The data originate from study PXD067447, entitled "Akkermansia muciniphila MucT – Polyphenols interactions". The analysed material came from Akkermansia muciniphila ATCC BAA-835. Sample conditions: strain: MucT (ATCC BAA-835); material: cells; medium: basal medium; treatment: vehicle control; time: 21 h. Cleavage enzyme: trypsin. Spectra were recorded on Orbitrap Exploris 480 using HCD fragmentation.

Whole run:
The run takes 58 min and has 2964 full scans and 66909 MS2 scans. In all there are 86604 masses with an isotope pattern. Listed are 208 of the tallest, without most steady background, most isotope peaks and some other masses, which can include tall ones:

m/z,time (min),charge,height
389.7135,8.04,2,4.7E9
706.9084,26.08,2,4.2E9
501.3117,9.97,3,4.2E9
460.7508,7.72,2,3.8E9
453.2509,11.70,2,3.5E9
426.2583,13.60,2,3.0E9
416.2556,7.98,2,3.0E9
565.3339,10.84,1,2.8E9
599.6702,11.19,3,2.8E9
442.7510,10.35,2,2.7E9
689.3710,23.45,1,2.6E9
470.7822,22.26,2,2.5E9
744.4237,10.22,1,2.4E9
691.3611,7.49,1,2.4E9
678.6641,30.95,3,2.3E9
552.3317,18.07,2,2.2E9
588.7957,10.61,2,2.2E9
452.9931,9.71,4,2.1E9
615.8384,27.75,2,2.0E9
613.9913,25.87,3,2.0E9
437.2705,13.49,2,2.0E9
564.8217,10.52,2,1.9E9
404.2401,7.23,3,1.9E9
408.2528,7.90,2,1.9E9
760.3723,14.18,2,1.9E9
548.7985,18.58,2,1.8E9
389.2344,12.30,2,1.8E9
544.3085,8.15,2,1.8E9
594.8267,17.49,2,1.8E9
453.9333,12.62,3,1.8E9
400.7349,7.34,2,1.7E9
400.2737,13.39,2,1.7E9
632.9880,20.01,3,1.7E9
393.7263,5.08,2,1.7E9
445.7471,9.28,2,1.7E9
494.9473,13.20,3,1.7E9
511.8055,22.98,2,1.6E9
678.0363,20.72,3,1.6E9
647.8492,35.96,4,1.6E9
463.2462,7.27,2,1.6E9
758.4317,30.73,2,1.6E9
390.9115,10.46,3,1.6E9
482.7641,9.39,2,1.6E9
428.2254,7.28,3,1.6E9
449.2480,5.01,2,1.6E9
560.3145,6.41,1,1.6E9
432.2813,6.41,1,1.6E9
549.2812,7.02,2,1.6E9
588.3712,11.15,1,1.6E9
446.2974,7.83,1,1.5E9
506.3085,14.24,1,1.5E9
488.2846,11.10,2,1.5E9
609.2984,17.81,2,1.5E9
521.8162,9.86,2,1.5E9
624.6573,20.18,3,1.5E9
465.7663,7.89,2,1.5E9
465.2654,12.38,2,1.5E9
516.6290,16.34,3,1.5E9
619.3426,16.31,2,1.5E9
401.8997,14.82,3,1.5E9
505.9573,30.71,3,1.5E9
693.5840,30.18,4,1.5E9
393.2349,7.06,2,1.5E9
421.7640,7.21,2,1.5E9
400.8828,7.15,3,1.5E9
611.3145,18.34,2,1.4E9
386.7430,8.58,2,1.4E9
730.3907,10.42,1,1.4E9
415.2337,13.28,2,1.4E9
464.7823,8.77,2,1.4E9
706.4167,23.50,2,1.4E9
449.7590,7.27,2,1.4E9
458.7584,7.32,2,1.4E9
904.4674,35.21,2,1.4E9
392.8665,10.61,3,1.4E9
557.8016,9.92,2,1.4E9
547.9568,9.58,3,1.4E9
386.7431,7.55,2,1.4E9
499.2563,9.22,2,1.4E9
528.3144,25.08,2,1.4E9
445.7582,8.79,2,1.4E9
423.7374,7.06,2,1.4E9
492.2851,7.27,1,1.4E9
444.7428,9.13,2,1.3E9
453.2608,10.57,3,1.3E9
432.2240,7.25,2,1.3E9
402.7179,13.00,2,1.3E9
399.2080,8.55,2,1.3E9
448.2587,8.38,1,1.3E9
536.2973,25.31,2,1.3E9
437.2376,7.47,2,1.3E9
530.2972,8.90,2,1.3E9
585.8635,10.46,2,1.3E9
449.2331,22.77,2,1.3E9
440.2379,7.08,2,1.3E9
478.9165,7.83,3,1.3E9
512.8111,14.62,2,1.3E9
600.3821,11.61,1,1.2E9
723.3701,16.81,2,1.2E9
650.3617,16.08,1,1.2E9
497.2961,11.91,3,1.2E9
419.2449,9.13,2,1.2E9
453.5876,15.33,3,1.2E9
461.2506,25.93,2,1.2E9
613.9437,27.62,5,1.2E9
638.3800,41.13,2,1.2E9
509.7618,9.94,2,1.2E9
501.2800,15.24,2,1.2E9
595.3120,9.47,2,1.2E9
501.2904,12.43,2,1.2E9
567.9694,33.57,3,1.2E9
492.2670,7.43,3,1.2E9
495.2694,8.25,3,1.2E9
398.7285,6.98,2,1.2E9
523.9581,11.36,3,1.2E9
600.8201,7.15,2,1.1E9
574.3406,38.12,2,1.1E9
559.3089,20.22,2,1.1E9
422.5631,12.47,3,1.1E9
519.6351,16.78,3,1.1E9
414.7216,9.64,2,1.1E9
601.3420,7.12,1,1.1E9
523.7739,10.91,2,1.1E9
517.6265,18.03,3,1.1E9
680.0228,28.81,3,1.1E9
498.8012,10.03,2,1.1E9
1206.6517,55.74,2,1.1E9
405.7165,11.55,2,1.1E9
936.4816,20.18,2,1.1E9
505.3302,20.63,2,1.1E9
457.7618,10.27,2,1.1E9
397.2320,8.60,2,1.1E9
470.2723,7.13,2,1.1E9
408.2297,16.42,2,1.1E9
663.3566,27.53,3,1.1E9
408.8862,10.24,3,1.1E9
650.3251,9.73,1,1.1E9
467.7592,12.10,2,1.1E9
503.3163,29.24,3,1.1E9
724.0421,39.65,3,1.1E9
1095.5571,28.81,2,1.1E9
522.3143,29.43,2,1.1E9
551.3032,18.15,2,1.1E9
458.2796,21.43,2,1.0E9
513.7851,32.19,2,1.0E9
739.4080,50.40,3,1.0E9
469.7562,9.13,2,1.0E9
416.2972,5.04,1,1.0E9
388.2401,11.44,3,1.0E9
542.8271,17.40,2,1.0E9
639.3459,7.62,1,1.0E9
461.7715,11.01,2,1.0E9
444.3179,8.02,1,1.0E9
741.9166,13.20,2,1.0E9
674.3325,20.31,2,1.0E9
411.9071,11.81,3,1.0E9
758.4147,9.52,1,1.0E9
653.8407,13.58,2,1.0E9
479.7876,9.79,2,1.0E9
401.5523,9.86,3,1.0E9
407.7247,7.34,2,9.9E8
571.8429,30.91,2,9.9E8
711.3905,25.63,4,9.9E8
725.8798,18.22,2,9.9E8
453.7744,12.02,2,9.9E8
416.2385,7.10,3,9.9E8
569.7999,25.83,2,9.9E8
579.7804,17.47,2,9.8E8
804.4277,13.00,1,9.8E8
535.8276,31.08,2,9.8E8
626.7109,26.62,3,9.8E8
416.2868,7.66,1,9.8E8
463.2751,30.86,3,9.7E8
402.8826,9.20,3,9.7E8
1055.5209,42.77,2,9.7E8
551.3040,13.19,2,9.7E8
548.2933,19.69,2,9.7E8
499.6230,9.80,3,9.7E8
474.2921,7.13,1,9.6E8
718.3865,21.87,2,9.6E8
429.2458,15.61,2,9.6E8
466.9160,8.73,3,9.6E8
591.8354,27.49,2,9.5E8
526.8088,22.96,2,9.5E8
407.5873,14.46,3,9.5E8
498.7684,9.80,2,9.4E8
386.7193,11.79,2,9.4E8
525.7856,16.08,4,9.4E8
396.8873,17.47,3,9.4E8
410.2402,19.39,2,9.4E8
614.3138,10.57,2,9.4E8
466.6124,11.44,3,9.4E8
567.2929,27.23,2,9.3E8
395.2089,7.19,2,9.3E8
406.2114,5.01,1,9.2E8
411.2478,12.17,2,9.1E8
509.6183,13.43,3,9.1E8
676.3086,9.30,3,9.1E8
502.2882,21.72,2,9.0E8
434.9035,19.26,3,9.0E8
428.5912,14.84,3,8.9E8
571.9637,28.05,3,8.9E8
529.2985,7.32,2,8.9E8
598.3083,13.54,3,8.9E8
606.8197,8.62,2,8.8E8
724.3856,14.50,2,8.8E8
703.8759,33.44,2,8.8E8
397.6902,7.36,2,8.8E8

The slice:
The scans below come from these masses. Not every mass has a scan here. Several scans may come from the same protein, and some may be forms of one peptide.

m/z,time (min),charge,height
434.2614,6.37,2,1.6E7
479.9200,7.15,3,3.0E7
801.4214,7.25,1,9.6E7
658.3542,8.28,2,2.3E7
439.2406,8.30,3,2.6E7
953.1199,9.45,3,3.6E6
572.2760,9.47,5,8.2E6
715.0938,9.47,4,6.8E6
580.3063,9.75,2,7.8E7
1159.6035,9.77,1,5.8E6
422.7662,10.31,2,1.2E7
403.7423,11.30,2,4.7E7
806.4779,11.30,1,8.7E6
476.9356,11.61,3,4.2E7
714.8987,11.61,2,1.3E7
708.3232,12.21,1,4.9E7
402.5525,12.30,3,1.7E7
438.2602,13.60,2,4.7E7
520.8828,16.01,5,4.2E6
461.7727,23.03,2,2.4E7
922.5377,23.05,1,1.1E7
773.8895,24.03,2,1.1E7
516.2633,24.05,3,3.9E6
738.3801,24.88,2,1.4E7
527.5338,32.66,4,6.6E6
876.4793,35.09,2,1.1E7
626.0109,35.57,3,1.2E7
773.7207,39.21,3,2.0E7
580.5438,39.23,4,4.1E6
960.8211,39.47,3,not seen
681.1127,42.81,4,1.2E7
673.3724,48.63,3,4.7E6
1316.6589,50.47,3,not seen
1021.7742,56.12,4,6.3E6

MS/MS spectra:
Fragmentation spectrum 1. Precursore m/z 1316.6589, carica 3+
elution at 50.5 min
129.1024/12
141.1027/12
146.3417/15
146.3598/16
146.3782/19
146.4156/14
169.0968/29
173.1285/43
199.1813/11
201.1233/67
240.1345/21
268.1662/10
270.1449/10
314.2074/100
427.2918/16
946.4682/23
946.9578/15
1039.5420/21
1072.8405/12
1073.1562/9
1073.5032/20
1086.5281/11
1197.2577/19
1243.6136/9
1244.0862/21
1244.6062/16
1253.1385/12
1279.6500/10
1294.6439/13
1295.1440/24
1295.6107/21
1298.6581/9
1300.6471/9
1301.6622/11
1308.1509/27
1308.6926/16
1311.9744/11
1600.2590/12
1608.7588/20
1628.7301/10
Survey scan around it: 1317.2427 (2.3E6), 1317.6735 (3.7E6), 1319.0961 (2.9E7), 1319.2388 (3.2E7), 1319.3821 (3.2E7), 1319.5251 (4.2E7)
Fragment assignments:
- y_10, 1086.53
- b_3-H2O, 270.14
- y_21++, 1243.61
- y_12, 1300.65
Peptide candidates:
1) SSLAPDSKEEVGFLPENPYFYKFLTGAETVSFYGR as its M+2 isotope, 55%

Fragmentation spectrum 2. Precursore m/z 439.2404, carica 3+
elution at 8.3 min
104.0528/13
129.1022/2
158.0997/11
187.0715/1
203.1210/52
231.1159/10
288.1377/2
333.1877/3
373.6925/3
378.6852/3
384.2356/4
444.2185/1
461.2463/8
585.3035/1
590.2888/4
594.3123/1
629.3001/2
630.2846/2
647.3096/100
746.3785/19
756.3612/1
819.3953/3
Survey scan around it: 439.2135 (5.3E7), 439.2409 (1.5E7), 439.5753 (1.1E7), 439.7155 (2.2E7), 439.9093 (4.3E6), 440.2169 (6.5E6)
Fragment assignments:
- b_3, 384.24
- y_8, 819.40
- y_1-H2O, 129.10
- b_11++, 585.30
Peptide candidates:
1) RNLIGSGGREEK, 90%
Further peaks fit a co-eluting peptide: MVGEQTGR (2+, m/z 439.21): b_2 231.12, b_3 288.14, y_3 333.19, y_4 461.25, y_5 590.29, y_6 647.31, y_7 746.38

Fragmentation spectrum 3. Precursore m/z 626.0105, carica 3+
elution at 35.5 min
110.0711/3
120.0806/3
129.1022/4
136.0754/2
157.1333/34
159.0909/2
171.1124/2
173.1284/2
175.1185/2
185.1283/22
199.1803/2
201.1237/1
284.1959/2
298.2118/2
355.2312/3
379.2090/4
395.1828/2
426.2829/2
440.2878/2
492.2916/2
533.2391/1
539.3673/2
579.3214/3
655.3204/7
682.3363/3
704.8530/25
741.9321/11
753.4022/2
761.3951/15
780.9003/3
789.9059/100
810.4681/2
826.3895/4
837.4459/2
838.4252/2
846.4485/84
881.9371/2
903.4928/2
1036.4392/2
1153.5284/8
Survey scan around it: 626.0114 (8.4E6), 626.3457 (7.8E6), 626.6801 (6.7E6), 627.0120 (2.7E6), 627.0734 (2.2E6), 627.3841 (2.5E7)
Fragment assignments:
- y_15++, 789.91
- y_16++, 846.45
- a_2, 157.13
- y_13++, 704.85
- b_2, 185.13
- y_14++, 761.40
- y_11, 1153.53
- y_12++, 655.32
- y_8, 826.39
- y_3, 379.21
- y_15-H2O++, 780.90
- y_5, 579.32
- b_4, 355.23
- y_6, 682.34
- imm(F), 120.08
- y_16-H2O++, 837.45
- y_1, 175.12
- internal-LLG, 284.20
- internal-LG, 171.11
- b_3, 298.21
- y_4, 492.29
- internal-SI-CO, 173.13
- internal-GLVR, 426.28
- internal-SI, 201.12
Peptide candidates:
1) ALLGLVRPTEGSCSIFGR, 99%

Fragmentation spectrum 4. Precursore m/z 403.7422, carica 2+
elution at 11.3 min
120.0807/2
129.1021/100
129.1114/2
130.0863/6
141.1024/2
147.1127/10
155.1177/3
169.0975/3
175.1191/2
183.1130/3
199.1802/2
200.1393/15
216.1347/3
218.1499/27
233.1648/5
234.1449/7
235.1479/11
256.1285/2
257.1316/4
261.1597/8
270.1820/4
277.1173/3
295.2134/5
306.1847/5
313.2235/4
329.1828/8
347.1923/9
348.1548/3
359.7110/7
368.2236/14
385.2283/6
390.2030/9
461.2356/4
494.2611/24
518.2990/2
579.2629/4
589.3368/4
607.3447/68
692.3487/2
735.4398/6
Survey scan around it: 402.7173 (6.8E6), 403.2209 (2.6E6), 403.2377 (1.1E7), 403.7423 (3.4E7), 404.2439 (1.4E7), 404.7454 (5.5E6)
Fragment assignments:
- y_1-H2O, 129.10
- y_5, 607.34
- y_2, 218.15
- y_4, 494.26
- b_2, 200.14
- y_6++, 368.22
- y_1, 147.11
- y_3, 347.19
- internal-LFE, 390.20
- y_3-H2O, 329.18
- internal-LF, 261.16
- y_6-NH3++, 359.71
- y_1-NH3, 130.09
- y_6, 735.44
- internal-LF-CO, 233.16
- b_3-H2O, 295.21
- b_3, 313.22
- b_5, 589.34
- b_2-NH3, 183.11
- internal-FE, 277.12
- internal-FEA, 348.15
- imm(F), 120.08
- internal-KLFE, 518.30
Peptide candidates:
1) AKLFEAK, 99%

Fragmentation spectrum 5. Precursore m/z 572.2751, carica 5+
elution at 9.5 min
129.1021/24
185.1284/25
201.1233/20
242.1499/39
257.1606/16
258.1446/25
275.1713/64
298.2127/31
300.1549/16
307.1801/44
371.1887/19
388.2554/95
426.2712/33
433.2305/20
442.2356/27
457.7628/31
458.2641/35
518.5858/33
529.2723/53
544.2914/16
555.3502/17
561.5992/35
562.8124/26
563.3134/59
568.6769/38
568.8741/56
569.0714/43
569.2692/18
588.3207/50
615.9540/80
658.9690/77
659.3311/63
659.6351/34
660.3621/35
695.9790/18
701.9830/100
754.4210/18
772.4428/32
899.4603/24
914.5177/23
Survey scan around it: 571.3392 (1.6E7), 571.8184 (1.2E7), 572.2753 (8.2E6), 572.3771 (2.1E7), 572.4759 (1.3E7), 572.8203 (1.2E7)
Fragment assignments:
- y_17+++, 701.98
- y_15+++, 615.95
- y_16+++, 658.97
- p-NH3^5, 568.87
- b_5, 529.27
- y_5++, 307.18
- p-NH3^5 isotope, 569.07
- p-H2O^5, 568.68
- y_14+++, 561.60
- y_13+++, 518.59
- b_8-H2O++, 433.23
- p-NH3^5 2nd isotope, 569.27
- b_7, 754.42
Peptide candidates:
1) TSRPSPKEEYEGNPEREEENRPAR, 90%
Further peaks fit a co-eluting peptide: EVAALAGGKGGGR (2+, m/z 571.82): b_3 300.15, y_7 588.32, y_9 772.44, y_11 914.52

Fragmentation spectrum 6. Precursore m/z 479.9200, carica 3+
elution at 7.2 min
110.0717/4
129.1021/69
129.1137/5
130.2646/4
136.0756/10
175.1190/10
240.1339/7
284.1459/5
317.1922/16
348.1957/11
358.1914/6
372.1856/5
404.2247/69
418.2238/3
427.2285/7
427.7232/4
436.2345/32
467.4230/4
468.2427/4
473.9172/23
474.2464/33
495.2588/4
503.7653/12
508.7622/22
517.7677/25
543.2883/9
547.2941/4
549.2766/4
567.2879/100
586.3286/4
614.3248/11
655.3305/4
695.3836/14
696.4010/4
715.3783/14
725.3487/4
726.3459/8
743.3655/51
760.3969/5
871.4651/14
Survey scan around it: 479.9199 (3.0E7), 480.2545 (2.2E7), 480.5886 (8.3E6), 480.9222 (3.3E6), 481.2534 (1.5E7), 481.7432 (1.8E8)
Fragment assignments:
- y_5, 567.29
- y_4, 404.22
- b_6, 743.37
- p-NH3+++, 474.25
- b_7++, 436.23
- b_8++, 517.77
- p-H2O+++, 473.92
- b_8-H2O++, 508.76
- y_3, 317.19
- b_7, 871.47
- y_6, 695.38
- y_6++, 348.20
- b_5, 614.32
- imm(Y), 136.08
- y_1, 175.12
- b_4, 543.29
- b_6-NH3, 726.35
- b_7-H2O++, 427.23
- imm(R), 129.11
- b_6++, 372.19
- y_5++, 284.15
- y_5-H2O, 549.28
- b_7-NH3++, 427.72
- b_6-H2O, 725.35
- y_11++, 655.33
- a_5, 586.33
Peptide candidates:
1) KREEAEKYSAAR, 99%

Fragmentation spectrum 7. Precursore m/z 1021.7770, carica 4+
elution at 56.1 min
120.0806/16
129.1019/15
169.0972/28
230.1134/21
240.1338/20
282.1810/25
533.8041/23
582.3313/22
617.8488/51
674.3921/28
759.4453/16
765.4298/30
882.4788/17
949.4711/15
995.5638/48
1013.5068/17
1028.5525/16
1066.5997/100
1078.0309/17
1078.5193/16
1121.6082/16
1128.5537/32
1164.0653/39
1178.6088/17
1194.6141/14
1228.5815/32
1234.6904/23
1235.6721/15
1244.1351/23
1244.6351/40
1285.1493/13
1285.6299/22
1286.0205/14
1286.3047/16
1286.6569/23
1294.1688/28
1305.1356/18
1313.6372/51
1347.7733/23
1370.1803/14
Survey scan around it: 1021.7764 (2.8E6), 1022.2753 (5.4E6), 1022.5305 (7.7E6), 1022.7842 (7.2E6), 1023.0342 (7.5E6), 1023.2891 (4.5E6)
Fragment assignments:
- y_12-H2O, 1313.64
- y_24++ isotope, 1244.64
- y_24++, 1244.14
- b_2, 230.11
- y_23++, 1178.61
- y_20++, 1028.55
- y_25-NH3++, 1285.15
Peptide candidates:
1) TQPPMPNYIQSAAVVMDNATGALLAVVGGRDAEESKLNR, 60%

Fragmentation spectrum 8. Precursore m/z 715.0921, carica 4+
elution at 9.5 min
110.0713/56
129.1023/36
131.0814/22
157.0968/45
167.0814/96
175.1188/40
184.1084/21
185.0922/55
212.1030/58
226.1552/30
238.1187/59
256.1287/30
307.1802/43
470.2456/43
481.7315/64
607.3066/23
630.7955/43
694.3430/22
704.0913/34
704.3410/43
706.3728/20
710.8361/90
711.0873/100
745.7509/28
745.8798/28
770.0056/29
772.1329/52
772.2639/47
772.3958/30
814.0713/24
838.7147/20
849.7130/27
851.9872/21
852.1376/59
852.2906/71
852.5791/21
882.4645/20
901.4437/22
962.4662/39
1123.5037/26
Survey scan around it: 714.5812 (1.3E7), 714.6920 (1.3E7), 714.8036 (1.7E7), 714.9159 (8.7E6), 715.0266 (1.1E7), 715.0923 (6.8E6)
Fragment assignments:
- p-NH3++++ isotope, 711.09
- p-NH3++++, 710.84
- y_5++, 307.18
- y_1, 175.12
Peptide candidates:
1) TSRPSPKEEYEGNPEREEENRPAR, 60%

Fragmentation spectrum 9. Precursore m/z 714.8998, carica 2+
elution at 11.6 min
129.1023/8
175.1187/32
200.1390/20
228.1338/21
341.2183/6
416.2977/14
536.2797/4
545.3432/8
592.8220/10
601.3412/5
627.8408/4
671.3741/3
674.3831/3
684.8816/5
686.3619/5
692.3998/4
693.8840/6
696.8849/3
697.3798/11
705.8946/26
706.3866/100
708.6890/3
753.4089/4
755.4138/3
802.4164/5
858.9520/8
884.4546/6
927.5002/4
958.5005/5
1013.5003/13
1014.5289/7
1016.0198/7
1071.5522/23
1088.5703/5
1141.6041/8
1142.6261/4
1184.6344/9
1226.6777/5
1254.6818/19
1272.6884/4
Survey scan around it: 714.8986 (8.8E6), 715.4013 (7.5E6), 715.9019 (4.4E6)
Fragment assignments:
- p-NH3++, 706.39
- y_1, 175.12
- p-H2O++, 705.89
- y_10-NH3, 1071.55
- b_2, 228.13
- a_2, 200.14
- b_12, 1254.68
- y_3, 416.30
- b_10, 1013.50
- y_11-NH3++, 592.82
- y_11-NH3, 1184.63
- y_4, 545.34
- b_11, 1141.60
- y_9-NH3, 1014.53
- b_9, 884.45
- b_3, 341.22
- y_11++, 601.34
- y_10, 1088.57
- a_12, 1226.68
- b_12++, 627.84
- y_10-NH3++, 536.28
- y_8-NH3, 927.50
- y_5, 674.38
- b_8, 755.41
Peptide candidates:
1) NLIGSGGREEKIR, 99%

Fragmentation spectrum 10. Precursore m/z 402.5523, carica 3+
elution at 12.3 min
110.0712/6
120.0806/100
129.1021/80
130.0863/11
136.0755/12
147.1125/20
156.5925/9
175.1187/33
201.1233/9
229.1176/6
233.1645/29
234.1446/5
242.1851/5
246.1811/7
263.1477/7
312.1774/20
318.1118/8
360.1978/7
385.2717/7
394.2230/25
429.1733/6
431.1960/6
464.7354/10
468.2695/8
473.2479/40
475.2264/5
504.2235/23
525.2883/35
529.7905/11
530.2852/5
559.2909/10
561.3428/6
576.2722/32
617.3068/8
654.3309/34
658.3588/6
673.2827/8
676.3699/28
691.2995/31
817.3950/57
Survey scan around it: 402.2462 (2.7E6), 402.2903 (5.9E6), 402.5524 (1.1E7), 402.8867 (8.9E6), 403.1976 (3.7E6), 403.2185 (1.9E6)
Fragment assignments:
- imm(F), 120.08
- y_7, 817.40
- y_8++, 473.25
- y_5, 525.29
- y_6, 654.33
- y_1, 175.12
- a_2, 233.16
- y_3-NH3, 394.22
- y_2, 312.18
- imm(Y), 136.08
- y_9++, 529.79
- y_8-NH3++, 464.74
- y_2++, 156.59
- y_4, 468.27
- y_5++, 263.15
- imm(H), 110.07
- internal-LK, 242.19
Peptide candidates:
1) FLKYEGGVHR, 99%

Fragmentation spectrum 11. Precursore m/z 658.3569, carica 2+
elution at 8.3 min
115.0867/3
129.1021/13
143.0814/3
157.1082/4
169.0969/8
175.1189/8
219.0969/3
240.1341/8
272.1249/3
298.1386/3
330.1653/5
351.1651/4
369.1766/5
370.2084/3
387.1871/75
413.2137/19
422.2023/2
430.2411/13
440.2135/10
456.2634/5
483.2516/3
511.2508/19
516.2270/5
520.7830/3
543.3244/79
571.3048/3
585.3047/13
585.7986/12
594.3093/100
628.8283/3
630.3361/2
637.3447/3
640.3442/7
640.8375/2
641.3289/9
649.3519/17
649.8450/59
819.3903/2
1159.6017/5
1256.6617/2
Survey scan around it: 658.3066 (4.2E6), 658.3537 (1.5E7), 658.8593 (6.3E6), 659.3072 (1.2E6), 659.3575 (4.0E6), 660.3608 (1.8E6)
Fragment assignments:
- y_3-H2O, 387.19
- p-NH3++, 649.85
- p-H2O++, 649.35
- y_1-H2O, 129.10
- b_11++, 585.30
- y_11, 1159.60
- b_9++, 456.26
- b_10++, 520.78
- y_11-H2O++, 571.30
- y_8, 819.39
Peptide candidates:
1) RNLIGSGGREEK, 90%

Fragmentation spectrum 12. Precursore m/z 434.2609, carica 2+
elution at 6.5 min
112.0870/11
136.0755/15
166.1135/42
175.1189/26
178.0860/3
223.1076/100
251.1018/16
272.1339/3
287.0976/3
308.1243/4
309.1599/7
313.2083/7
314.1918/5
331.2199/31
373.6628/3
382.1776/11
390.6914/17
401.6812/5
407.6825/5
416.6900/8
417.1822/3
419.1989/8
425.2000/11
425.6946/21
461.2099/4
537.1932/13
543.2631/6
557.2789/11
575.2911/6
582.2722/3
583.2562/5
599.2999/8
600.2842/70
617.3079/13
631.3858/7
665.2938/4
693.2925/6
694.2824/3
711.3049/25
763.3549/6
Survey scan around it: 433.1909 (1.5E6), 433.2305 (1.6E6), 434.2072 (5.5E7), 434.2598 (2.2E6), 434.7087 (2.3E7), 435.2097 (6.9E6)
Fragment assignments:
- y_1, 175.12
- imm(R-NH3), 112.09
- y_5, 631.39
Peptide candidates:
1) HVSQLKR, 25%
Further peaks fit a co-eluting peptide: SYGNDRR (2+, m/z 434.21): b_2 251.10, b_3 308.12, y_2 331.22, b_5 537.19, y_5 617.31, b_6 693.29

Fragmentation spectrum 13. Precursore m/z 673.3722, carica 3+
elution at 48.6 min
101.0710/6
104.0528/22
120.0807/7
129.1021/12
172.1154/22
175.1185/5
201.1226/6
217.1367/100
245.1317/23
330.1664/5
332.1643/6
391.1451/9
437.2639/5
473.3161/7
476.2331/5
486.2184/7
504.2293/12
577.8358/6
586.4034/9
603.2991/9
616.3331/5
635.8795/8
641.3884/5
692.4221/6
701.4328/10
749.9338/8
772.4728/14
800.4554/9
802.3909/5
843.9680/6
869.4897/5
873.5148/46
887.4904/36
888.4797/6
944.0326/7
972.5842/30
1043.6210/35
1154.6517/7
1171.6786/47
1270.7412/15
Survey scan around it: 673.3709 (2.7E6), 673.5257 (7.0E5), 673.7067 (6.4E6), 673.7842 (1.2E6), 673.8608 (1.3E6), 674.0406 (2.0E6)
Fragment assignments:
- a_2, 217.14
- y_11, 1171.68
- y_8, 873.51
- y_17++, 887.49
- y_10, 1043.62
- y_9, 972.58
- b_2, 245.13
- imm(M), 104.05
- y_12, 1270.74
- y_7, 772.47
- y_6, 701.43
- internal-SSTD, 391.15
- y_15++, 800.46
- y_5, 586.40
- y_14++, 749.93
- y_12++, 635.88
- y_4, 473.32
- y_18++, 944.03
- y_11-NH3, 1154.65
- y_16++, 843.97
- y_11-NH3++, 577.84
- internal-LS, 201.12
- y_13++, 692.42
- imm(Q), 101.07
- b_3, 332.16
- y_1, 175.12
- internal-TDL, 330.17
- y_8++, 437.26
Peptide candidates:
1) MLSSTDLVQAVTADLGKIR, 99%

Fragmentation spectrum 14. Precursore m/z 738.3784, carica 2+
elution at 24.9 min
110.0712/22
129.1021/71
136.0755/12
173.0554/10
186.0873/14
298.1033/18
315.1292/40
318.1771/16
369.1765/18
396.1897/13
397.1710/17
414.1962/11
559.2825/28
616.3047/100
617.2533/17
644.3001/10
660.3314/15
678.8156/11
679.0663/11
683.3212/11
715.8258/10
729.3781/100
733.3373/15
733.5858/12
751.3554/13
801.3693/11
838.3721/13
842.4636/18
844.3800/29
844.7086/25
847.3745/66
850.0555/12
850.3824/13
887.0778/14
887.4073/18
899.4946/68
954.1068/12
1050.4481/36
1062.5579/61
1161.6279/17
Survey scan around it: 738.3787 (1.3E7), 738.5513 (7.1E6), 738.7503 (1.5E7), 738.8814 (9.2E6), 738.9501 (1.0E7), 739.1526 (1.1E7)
Fragment assignments:
- y_7, 616.30
- y_1-H2O, 129.10
- y_10, 899.49
- y_11, 1062.56
- b_3, 315.13
- y_6, 559.28
- b_3-NH3, 298.10
- b_4-NH3, 397.17
- b_6-NH3, 617.25
- y_12, 1161.63
- b_2, 186.09
- b_4-H2O, 396.19
- imm(Y), 136.08
- b_4, 414.20
Peptide candidates:
1) QGEVYGLIGPNGSGK, 99%

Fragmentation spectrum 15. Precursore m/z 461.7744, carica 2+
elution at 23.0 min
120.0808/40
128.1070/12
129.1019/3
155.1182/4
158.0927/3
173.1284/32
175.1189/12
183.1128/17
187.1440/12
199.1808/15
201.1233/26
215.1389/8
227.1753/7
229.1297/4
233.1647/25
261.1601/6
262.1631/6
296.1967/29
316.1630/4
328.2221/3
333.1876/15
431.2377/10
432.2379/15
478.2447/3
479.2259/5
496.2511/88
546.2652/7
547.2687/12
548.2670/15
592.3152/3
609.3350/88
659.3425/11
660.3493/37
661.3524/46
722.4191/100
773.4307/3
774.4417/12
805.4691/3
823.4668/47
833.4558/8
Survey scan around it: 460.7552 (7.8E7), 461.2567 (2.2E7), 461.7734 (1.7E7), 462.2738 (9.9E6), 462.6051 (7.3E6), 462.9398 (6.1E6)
Fragment assignments:
- y_6, 722.42
- y_5, 609.34
- y_4, 496.25
- y_7, 823.47
- a_2, 173.13
- b_3-H2O, 296.20
- b_2, 201.12
- b_2-H2O, 183.11
- y_3, 333.19
- internal-LL-CO, 199.18
- internal-TL-CO, 187.14
- y_1, 175.12
- internal-TL, 215.14
- internal-LL, 227.18
- y_4-NH3, 479.23
- y_3-NH3, 316.16
- y_2-NH3, 229.13
- y_1-NH3, 158.09
- y_4-H2O, 478.24
- internal-TLL, 328.22
Peptide candidates:
1) VTLLYSAR, 99%

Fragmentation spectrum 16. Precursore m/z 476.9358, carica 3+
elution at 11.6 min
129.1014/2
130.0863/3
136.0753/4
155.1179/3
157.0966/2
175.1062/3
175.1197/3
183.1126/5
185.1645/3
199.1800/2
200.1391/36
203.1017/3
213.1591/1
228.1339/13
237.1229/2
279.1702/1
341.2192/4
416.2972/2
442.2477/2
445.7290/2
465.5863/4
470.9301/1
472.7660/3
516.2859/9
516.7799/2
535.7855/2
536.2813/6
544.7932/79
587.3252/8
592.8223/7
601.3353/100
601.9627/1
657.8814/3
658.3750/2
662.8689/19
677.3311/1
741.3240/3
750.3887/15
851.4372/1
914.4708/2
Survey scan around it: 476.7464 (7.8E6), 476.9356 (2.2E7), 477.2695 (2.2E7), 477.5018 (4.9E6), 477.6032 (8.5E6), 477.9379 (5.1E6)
Same neutral mass as scan 9, in a different charge state and at about the same time. Shared peaks include scan 9's b_2, b_3, y_1, y_3 and y_11++.
Fragment assignments:
- y_11++, 601.34
- y_10++, 544.79
- a_2, 200.14
- b_2, 228.13
- y_9++, 516.29
- y_11-NH3++, 592.82
- y_10-NH3++, 536.28
- b_3, 341.22
- y_12++, 657.88
- y_1, 175.12
- y_8++, 472.77
- y_10-H2O++, 535.79
- y_3, 416.30
- p-H2O+++, 470.93
Peptide candidates:
1) NLIGSGGREEKIR, 99%

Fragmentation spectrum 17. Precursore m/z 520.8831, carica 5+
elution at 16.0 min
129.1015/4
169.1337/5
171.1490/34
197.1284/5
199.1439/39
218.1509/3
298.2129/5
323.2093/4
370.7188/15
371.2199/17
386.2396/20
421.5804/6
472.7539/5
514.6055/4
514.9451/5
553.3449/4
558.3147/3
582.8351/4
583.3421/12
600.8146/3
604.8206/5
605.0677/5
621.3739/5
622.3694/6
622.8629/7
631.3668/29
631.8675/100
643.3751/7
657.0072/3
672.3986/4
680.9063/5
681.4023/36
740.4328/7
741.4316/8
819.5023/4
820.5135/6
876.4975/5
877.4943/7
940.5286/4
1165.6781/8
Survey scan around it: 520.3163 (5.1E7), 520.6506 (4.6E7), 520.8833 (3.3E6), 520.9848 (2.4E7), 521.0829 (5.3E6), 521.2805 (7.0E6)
Fragment assignments: no assignments
Peptide candidates: no reliable match

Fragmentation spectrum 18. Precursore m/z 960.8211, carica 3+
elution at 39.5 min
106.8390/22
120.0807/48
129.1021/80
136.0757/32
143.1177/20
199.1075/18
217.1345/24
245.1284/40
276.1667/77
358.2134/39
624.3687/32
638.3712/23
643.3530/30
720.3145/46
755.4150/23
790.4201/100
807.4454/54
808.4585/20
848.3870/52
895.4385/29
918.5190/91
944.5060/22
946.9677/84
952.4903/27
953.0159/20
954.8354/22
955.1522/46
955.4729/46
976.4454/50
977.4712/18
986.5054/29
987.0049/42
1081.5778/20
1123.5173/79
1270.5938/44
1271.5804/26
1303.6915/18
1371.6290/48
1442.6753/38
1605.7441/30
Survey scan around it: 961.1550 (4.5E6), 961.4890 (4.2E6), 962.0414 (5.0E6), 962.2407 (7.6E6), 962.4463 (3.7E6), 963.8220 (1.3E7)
Fragment assignments:
- b_7, 790.42
- b_8, 918.52
- y_10, 1123.52
- y_2, 276.17
- y_8, 848.39
- y_9, 976.45
- imm(F), 120.08
- y_12, 1371.63
- p-NH3+++, 955.15
- y_11, 1270.59
- internal-PF, 245.13
- internal-PFI, 358.21
- y_13, 1442.68
- imm(Y), 136.08
- b_6, 643.35
- y_14, 1605.74
- internal-PF-CO, 217.13
- b_11++, 638.37
- b_13++, 755.42
- b_16-NH3++, 944.51
- b_16++, 953.02
Peptide candidates:
1) RQTGSLFKPFIYATFFQQGNSADTR, 99%

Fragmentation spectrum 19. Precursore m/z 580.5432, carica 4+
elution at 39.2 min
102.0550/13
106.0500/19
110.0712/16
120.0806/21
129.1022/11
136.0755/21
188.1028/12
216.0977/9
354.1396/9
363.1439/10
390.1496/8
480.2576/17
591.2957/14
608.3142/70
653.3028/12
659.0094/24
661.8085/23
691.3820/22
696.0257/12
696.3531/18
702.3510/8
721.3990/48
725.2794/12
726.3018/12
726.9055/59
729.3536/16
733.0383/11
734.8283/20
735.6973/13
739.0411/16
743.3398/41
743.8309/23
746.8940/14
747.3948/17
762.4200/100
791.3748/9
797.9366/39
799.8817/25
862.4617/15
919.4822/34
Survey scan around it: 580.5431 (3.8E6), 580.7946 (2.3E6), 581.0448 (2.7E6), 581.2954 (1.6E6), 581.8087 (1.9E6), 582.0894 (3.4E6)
Fragment assignments:
- y_13++, 762.42
- y_5, 608.31
- y_12++, 726.91
- y_6, 721.40
- b_13++, 743.34
- y_14++, 797.94
- y_16++, 919.48
- b_14++, 799.88
- y_17+++, 659.01
- b_12++, 661.81
- y_11++, 691.38
- imm(F), 120.08
- imm(Y), 136.08
- b_13-NH3++, 734.83
- y_1, 106.05
- y_4, 480.26
- imm(H), 110.07
- y_15++, 862.46
- imm(E), 102.06
- a_2, 188.10
- b_6, 725.28
- b_6++, 363.14
- b_2, 216.10
- b_6-H2O++, 354.14
- b_14-NH3++, 791.37
- b_7-NH3++, 390.15
Peptide candidates:
1) NTEHNEAAALRDYLLQRFAS, 99%

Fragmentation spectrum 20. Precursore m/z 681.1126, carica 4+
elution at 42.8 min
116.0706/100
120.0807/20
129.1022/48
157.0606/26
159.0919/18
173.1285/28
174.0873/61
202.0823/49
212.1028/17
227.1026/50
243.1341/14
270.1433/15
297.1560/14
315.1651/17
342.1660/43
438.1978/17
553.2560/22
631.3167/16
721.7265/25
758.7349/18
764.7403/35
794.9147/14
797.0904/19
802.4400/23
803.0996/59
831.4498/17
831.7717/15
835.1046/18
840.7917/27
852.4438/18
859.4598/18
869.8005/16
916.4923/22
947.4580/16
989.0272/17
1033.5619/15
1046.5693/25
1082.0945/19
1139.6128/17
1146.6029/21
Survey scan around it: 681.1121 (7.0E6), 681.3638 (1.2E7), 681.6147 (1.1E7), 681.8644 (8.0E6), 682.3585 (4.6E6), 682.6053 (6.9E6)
Fragment assignments:
- y_1, 116.07
- a_2, 174.09
- y_20+++, 803.10
- y_2-H2O, 227.10
- b_2, 202.08
- y_3, 342.17
- y_21+++, 840.79
- y_17++, 1046.57
- y_15++, 916.49
- y_5, 553.26
- imm(F), 120.08
- y_14++, 852.44
- imm(W), 159.09
- b_3, 315.17
- y_19++, 1139.61
- internal-PN, 212.10
- y_4-H2O, 438.20
- y_22+++, 869.80
- y_8, 947.46
- y_10++, 631.32
- internal-LE, 243.13
- b_3-H2O, 297.16
Peptide candidates:
1) NSLESVFLKSLLEWKEKHPNPEP, 99%

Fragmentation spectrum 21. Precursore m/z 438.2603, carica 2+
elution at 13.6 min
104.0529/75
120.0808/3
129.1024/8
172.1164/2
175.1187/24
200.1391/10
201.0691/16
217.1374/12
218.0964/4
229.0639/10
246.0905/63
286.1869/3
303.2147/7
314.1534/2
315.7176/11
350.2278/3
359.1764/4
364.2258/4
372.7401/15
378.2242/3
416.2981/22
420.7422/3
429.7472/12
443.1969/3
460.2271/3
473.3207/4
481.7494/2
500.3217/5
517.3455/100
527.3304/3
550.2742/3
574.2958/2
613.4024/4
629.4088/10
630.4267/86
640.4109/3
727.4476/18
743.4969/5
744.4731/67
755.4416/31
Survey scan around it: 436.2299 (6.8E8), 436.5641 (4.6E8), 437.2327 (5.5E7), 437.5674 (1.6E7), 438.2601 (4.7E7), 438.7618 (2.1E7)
Fragment assignments:
- y_4, 517.35
- y_5, 630.43
- imm(M), 104.05
- y_6, 744.47
- b_2, 246.09
- y_1, 175.12
- y_3, 416.30
- y_6-NH3, 727.45
- y_6++, 372.74
- p-NH3++, 429.75
- y_5++, 315.72
- b_2-NH3, 229.06
- y_2, 303.21
- y_4-NH3, 500.32
- a_2, 218.10
- y_6-NH3++, 364.23
- b_3, 359.18
- y_5-NH3, 613.40
- y_2-NH3, 286.19
- b_4, 460.23
- b_4-NH3, 443.20
Peptide candidates:
1) MNITIKR, 99%

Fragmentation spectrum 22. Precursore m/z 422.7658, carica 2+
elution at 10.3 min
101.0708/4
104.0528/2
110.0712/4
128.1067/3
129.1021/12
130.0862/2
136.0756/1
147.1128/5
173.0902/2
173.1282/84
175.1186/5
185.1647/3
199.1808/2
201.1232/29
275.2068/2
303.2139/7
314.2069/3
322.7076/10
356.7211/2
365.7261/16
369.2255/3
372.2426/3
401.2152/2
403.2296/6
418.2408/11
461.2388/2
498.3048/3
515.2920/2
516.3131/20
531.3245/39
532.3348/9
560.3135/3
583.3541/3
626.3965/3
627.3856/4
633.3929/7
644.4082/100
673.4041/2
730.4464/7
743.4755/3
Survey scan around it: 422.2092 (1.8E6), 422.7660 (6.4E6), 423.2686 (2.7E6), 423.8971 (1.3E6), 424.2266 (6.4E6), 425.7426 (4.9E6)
Fragment assignments:
- y_5, 644.41
- a_2, 173.13
- y_4, 531.32
- b_2, 201.12
- y_1-H2O, 129.10
- y_3, 418.24
- y_5++, 322.71
- y_2, 303.21
- y_1, 147.11
- y_5-NH3, 627.39
- internal-ILDR, 498.30
- y_6, 743.48
- y_6++, 372.24
- y_5-H2O, 626.40
- b_3, 314.21
- y_1-NH3, 130.09
- y_3-NH3, 401.22
Peptide candidates:
1) TVILDRK, 95%

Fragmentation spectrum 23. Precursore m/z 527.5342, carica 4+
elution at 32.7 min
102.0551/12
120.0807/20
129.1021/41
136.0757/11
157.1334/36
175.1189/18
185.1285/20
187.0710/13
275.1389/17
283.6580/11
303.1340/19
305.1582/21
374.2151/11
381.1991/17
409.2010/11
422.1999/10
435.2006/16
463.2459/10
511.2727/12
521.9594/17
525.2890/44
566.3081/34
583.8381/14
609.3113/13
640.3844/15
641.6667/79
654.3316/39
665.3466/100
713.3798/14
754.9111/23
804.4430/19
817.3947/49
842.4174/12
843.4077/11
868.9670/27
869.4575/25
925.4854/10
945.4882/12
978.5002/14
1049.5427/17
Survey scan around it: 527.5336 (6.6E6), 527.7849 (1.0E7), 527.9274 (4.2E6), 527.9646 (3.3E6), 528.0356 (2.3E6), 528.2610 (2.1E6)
Compared with scan 10, the neutral mass is about 901.47 Da heavier. Shared peaks include that scan's y_1, y_5, y_6 and y_7.
Fragment assignments:
- y_17+++, 665.35
- y_16+++, 641.67
- y_7, 817.39
- y_5, 525.29
- y_6, 654.33
- a_2, 157.13
- y_14++, 868.97
- y_12++, 754.91
- b_2, 185.13
- imm(F), 120.08
- y_13++, 804.44
- y_1, 175.12
- b_9, 1049.54
- internal-GE, 187.07
- y_8, 945.49
- imm(E), 102.06
- imm(Y), 136.08
- y_7++, 409.20
Peptide candidates:
1) IAGEEVFRFLKYEGGVHR, 99%
Further peaks fit a co-eluting peptide: RSHVEMEFPFFR (3+, m/z 527.93): b_3 381.20, y_4 566.31, b_5 609.31, y_5 713.38, y_6 842.42

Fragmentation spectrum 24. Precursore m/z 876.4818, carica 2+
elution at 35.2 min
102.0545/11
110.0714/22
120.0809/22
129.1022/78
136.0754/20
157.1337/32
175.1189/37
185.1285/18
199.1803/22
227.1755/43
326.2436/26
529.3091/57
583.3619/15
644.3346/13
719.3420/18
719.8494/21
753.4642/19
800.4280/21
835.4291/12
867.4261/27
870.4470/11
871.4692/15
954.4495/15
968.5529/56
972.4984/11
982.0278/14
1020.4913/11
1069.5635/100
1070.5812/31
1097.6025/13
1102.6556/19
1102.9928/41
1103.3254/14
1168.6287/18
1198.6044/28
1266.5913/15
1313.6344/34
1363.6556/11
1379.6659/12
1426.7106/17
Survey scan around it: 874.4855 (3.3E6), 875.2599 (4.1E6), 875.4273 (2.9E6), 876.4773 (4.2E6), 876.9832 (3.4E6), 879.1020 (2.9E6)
Fragment assignments:
- y_11, 1069.56
- y_5, 529.31
- b_2, 227.18
- y_1, 175.12
- y_13, 1313.63
- y_12, 1198.60
- b_3, 326.24
- a_2, 199.18
- y_8, 800.43
- y_14, 1426.71
- y_9, 871.47
- y_6, 644.33
- imm(E), 102.05
Peptide candidates:
1) LLVLDEPTAGVDPLGSR, 99%

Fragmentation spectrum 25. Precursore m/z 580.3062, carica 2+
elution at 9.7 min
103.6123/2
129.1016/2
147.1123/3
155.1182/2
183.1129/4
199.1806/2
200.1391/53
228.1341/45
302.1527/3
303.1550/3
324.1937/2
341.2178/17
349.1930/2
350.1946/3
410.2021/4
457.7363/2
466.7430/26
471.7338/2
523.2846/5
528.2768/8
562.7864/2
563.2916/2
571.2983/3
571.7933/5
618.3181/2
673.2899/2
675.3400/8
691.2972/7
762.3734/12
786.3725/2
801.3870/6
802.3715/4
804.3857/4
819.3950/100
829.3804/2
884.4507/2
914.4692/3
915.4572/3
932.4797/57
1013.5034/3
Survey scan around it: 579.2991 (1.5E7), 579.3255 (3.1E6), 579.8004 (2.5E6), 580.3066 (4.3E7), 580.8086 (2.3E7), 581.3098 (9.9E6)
Relative to scan 9, this peptide measures about 269.19 Da lighter. The peaks in common include scan 9's b_2, b_3, b_9 and b_10. Moved by the same mass, divided by the ion's charge: that scan's y_3 to 147.11 (y_1 here), y_10 to 819.40 (y_8 here), y_11++ to 466.74 (y_9++ here).
Fragment assignments:
- y_8, 819.40
- y_9, 932.48
- a_2, 200.14
- b_2, 228.13
- y_9++, 466.74
- b_3, 341.22
- y_7, 762.37
- y_6, 675.34
- y_8-H2O, 801.39
- y_10++, 523.28
- p-NH3++, 571.79
- y_8++, 410.20
- y_8-NH3, 802.37
- p-H2O++, 571.30
- y_1, 147.11
- b_10, 1013.50
- y_9-NH3, 915.46
- y_9-H2O, 914.47
- y_1-H2O, 129.10
- y_5, 618.32
- y_9-H2O++, 457.74
- b_9, 884.45
- b_3-NH3, 324.19
Peptide candidates:
1) NLIGSGGREEK, 99%

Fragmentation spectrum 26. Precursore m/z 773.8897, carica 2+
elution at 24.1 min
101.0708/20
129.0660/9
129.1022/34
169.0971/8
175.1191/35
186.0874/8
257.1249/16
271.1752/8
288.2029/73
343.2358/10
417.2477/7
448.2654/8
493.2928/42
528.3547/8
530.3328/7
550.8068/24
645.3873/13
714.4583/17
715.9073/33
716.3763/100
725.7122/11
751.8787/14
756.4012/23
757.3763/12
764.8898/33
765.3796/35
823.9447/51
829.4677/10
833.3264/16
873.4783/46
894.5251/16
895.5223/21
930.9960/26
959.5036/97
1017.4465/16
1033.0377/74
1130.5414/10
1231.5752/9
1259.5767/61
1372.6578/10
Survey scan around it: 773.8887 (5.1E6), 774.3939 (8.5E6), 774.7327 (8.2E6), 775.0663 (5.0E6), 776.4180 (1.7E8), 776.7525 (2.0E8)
Fragment assignments:
- y_12++, 716.38
- y_2, 288.20
- b_11, 1259.58
- y_8++, 493.29
- p-NH3++, 765.38
- y_1, 175.12
- p-H2O++, 764.89
- y_9++, 550.81
- y_6, 714.46
- b_9, 1017.45
- b_7, 833.33
- b_12, 1372.66
- b_10, 1130.54
- a_11, 1231.58
- y_2-NH3, 271.18
- y_3, 417.25
- y_4, 530.33
Peptide candidates:
1) DTTEDRDAIIEIR, 99%

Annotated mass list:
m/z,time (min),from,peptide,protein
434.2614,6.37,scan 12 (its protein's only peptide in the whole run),HVSQLKR (only a guess),"Glycosyl transferase family 2 (B2UMM8), if the peptide is right (rests on one peptide)"
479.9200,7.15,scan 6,KREEAEKYSAAR,prfA
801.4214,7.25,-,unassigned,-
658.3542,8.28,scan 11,RNLIGSGGREEK,prfA
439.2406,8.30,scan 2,RNLIGSGGREEK,prfA
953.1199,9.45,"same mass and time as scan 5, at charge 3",TSRPSPKEEYEGNPEREEENRPAR,peptidoglycan glycosyltransferase (B2ULX7)
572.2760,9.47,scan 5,TSRPSPKEEYEGNPEREEENRPAR,peptidoglycan glycosyltransferase (B2ULX7)
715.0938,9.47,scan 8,TSRPSPKEEYEGNPEREEENRPAR (uncertain),"peptidoglycan glycosyltransferase (B2ULX7), if the peptide is right"
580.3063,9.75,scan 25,NLIGSGGREEK,prfA
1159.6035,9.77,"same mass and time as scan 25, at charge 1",NLIGSGGREEK,prfA
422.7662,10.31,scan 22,TVILDRK,peptidoglycan glycosyltransferase (B2ULX7)
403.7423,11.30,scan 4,AKLFEAK,prfA
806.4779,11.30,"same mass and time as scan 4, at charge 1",AKLFEAK,prfA
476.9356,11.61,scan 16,NLIGSGGREEKIR,prfA
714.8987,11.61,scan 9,NLIGSGGREEKIR,prfA
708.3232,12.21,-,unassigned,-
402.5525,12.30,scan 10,FLKYEGGVHR,prfA
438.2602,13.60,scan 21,MNITIKR,DUF488 domain-containing protein (B2ULP0)
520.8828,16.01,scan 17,unassigned,-
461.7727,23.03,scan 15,VTLLYSAR,DUF488 domain-containing protein (B2ULP0)
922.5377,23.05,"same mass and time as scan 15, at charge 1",VTLLYSAR,DUF488 domain-containing protein (B2ULP0)
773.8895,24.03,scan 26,DTTEDRDAIIEIR,prfA
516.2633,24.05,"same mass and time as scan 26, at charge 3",DTTEDRDAIIEIR,prfA
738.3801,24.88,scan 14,QGEVYGLIGPNGSGK,ABC transporter related (B2UMM2)
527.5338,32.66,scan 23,IAGEEVFRFLKYEGGVHR,prfA
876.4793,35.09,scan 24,LLVLDEPTAGVDPLGSR,ABC transporter related (B2UMM2)
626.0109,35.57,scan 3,ALLGLVRPTEGSCSIFGR,ABC transporter related (B2UMM2)
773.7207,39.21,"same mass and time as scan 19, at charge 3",NTEHNEAAALRDYLLQRFAS,DUF488 domain-containing protein (B2ULP0)
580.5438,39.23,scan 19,NTEHNEAAALRDYLLQRFAS,DUF488 domain-containing protein (B2ULP0)
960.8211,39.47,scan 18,RQTGSLFKPFIYATFFQQGNSADTR,peptidoglycan glycosyltransferase (B2ULX7)
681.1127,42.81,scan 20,NSLESVFLKSLLEWKEKHPNPEP,ABC transporter related (B2UMM2)
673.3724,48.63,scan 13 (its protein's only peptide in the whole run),MLSSTDLVQAVTADLGKIR,thiM (rests on one peptide)
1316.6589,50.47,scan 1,SSLAPDSKEEVGFLPENPYFYKFLTGAETVSFYGR as its M+2 isotope (uncertain),"ABC transporter related (B2UMM2), if the peptide is right"
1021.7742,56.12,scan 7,TQPPMPNYIQSAAVVMDNATGALLAVVGGRDAEESKLNR (uncertain),"peptidoglycan glycosyltransferase (B2ULX7), if the peptide is right"

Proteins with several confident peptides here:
- Scans 2, 4, 6, 9, 10, 11, 16, 23, 25 and 26: 8 peptides of Peptide chain release factor 1 (prfA, B2UL99). These scans cover residues 104-116, 166-183 and 275-307 of its 358 residues.
- Scans 3, 14, 20 and 24: 4 peptides of ABC transporter related (Amuc_1760, B2UMM2). These scans cover residues 37-51, 57-74, 162-178 and 270-292 of its 292 residues. Scan 1 may belong here too.
- Scans 5, 18 and 22: 3 peptides of peptidoglycan glycosyltransferase (Amuc_0177, B2ULX7). These scans cover residues 80-103, 185-191 and 541-565 of its 886 residues. Scans 7 and 8 may belong here too.
- Scans 15, 19 and 21: 3 peptides of DUF488 domain-containing protein (Amuc_0089, B2ULP0). These scans cover residues 1-7 and 91-118 of its 118 residues.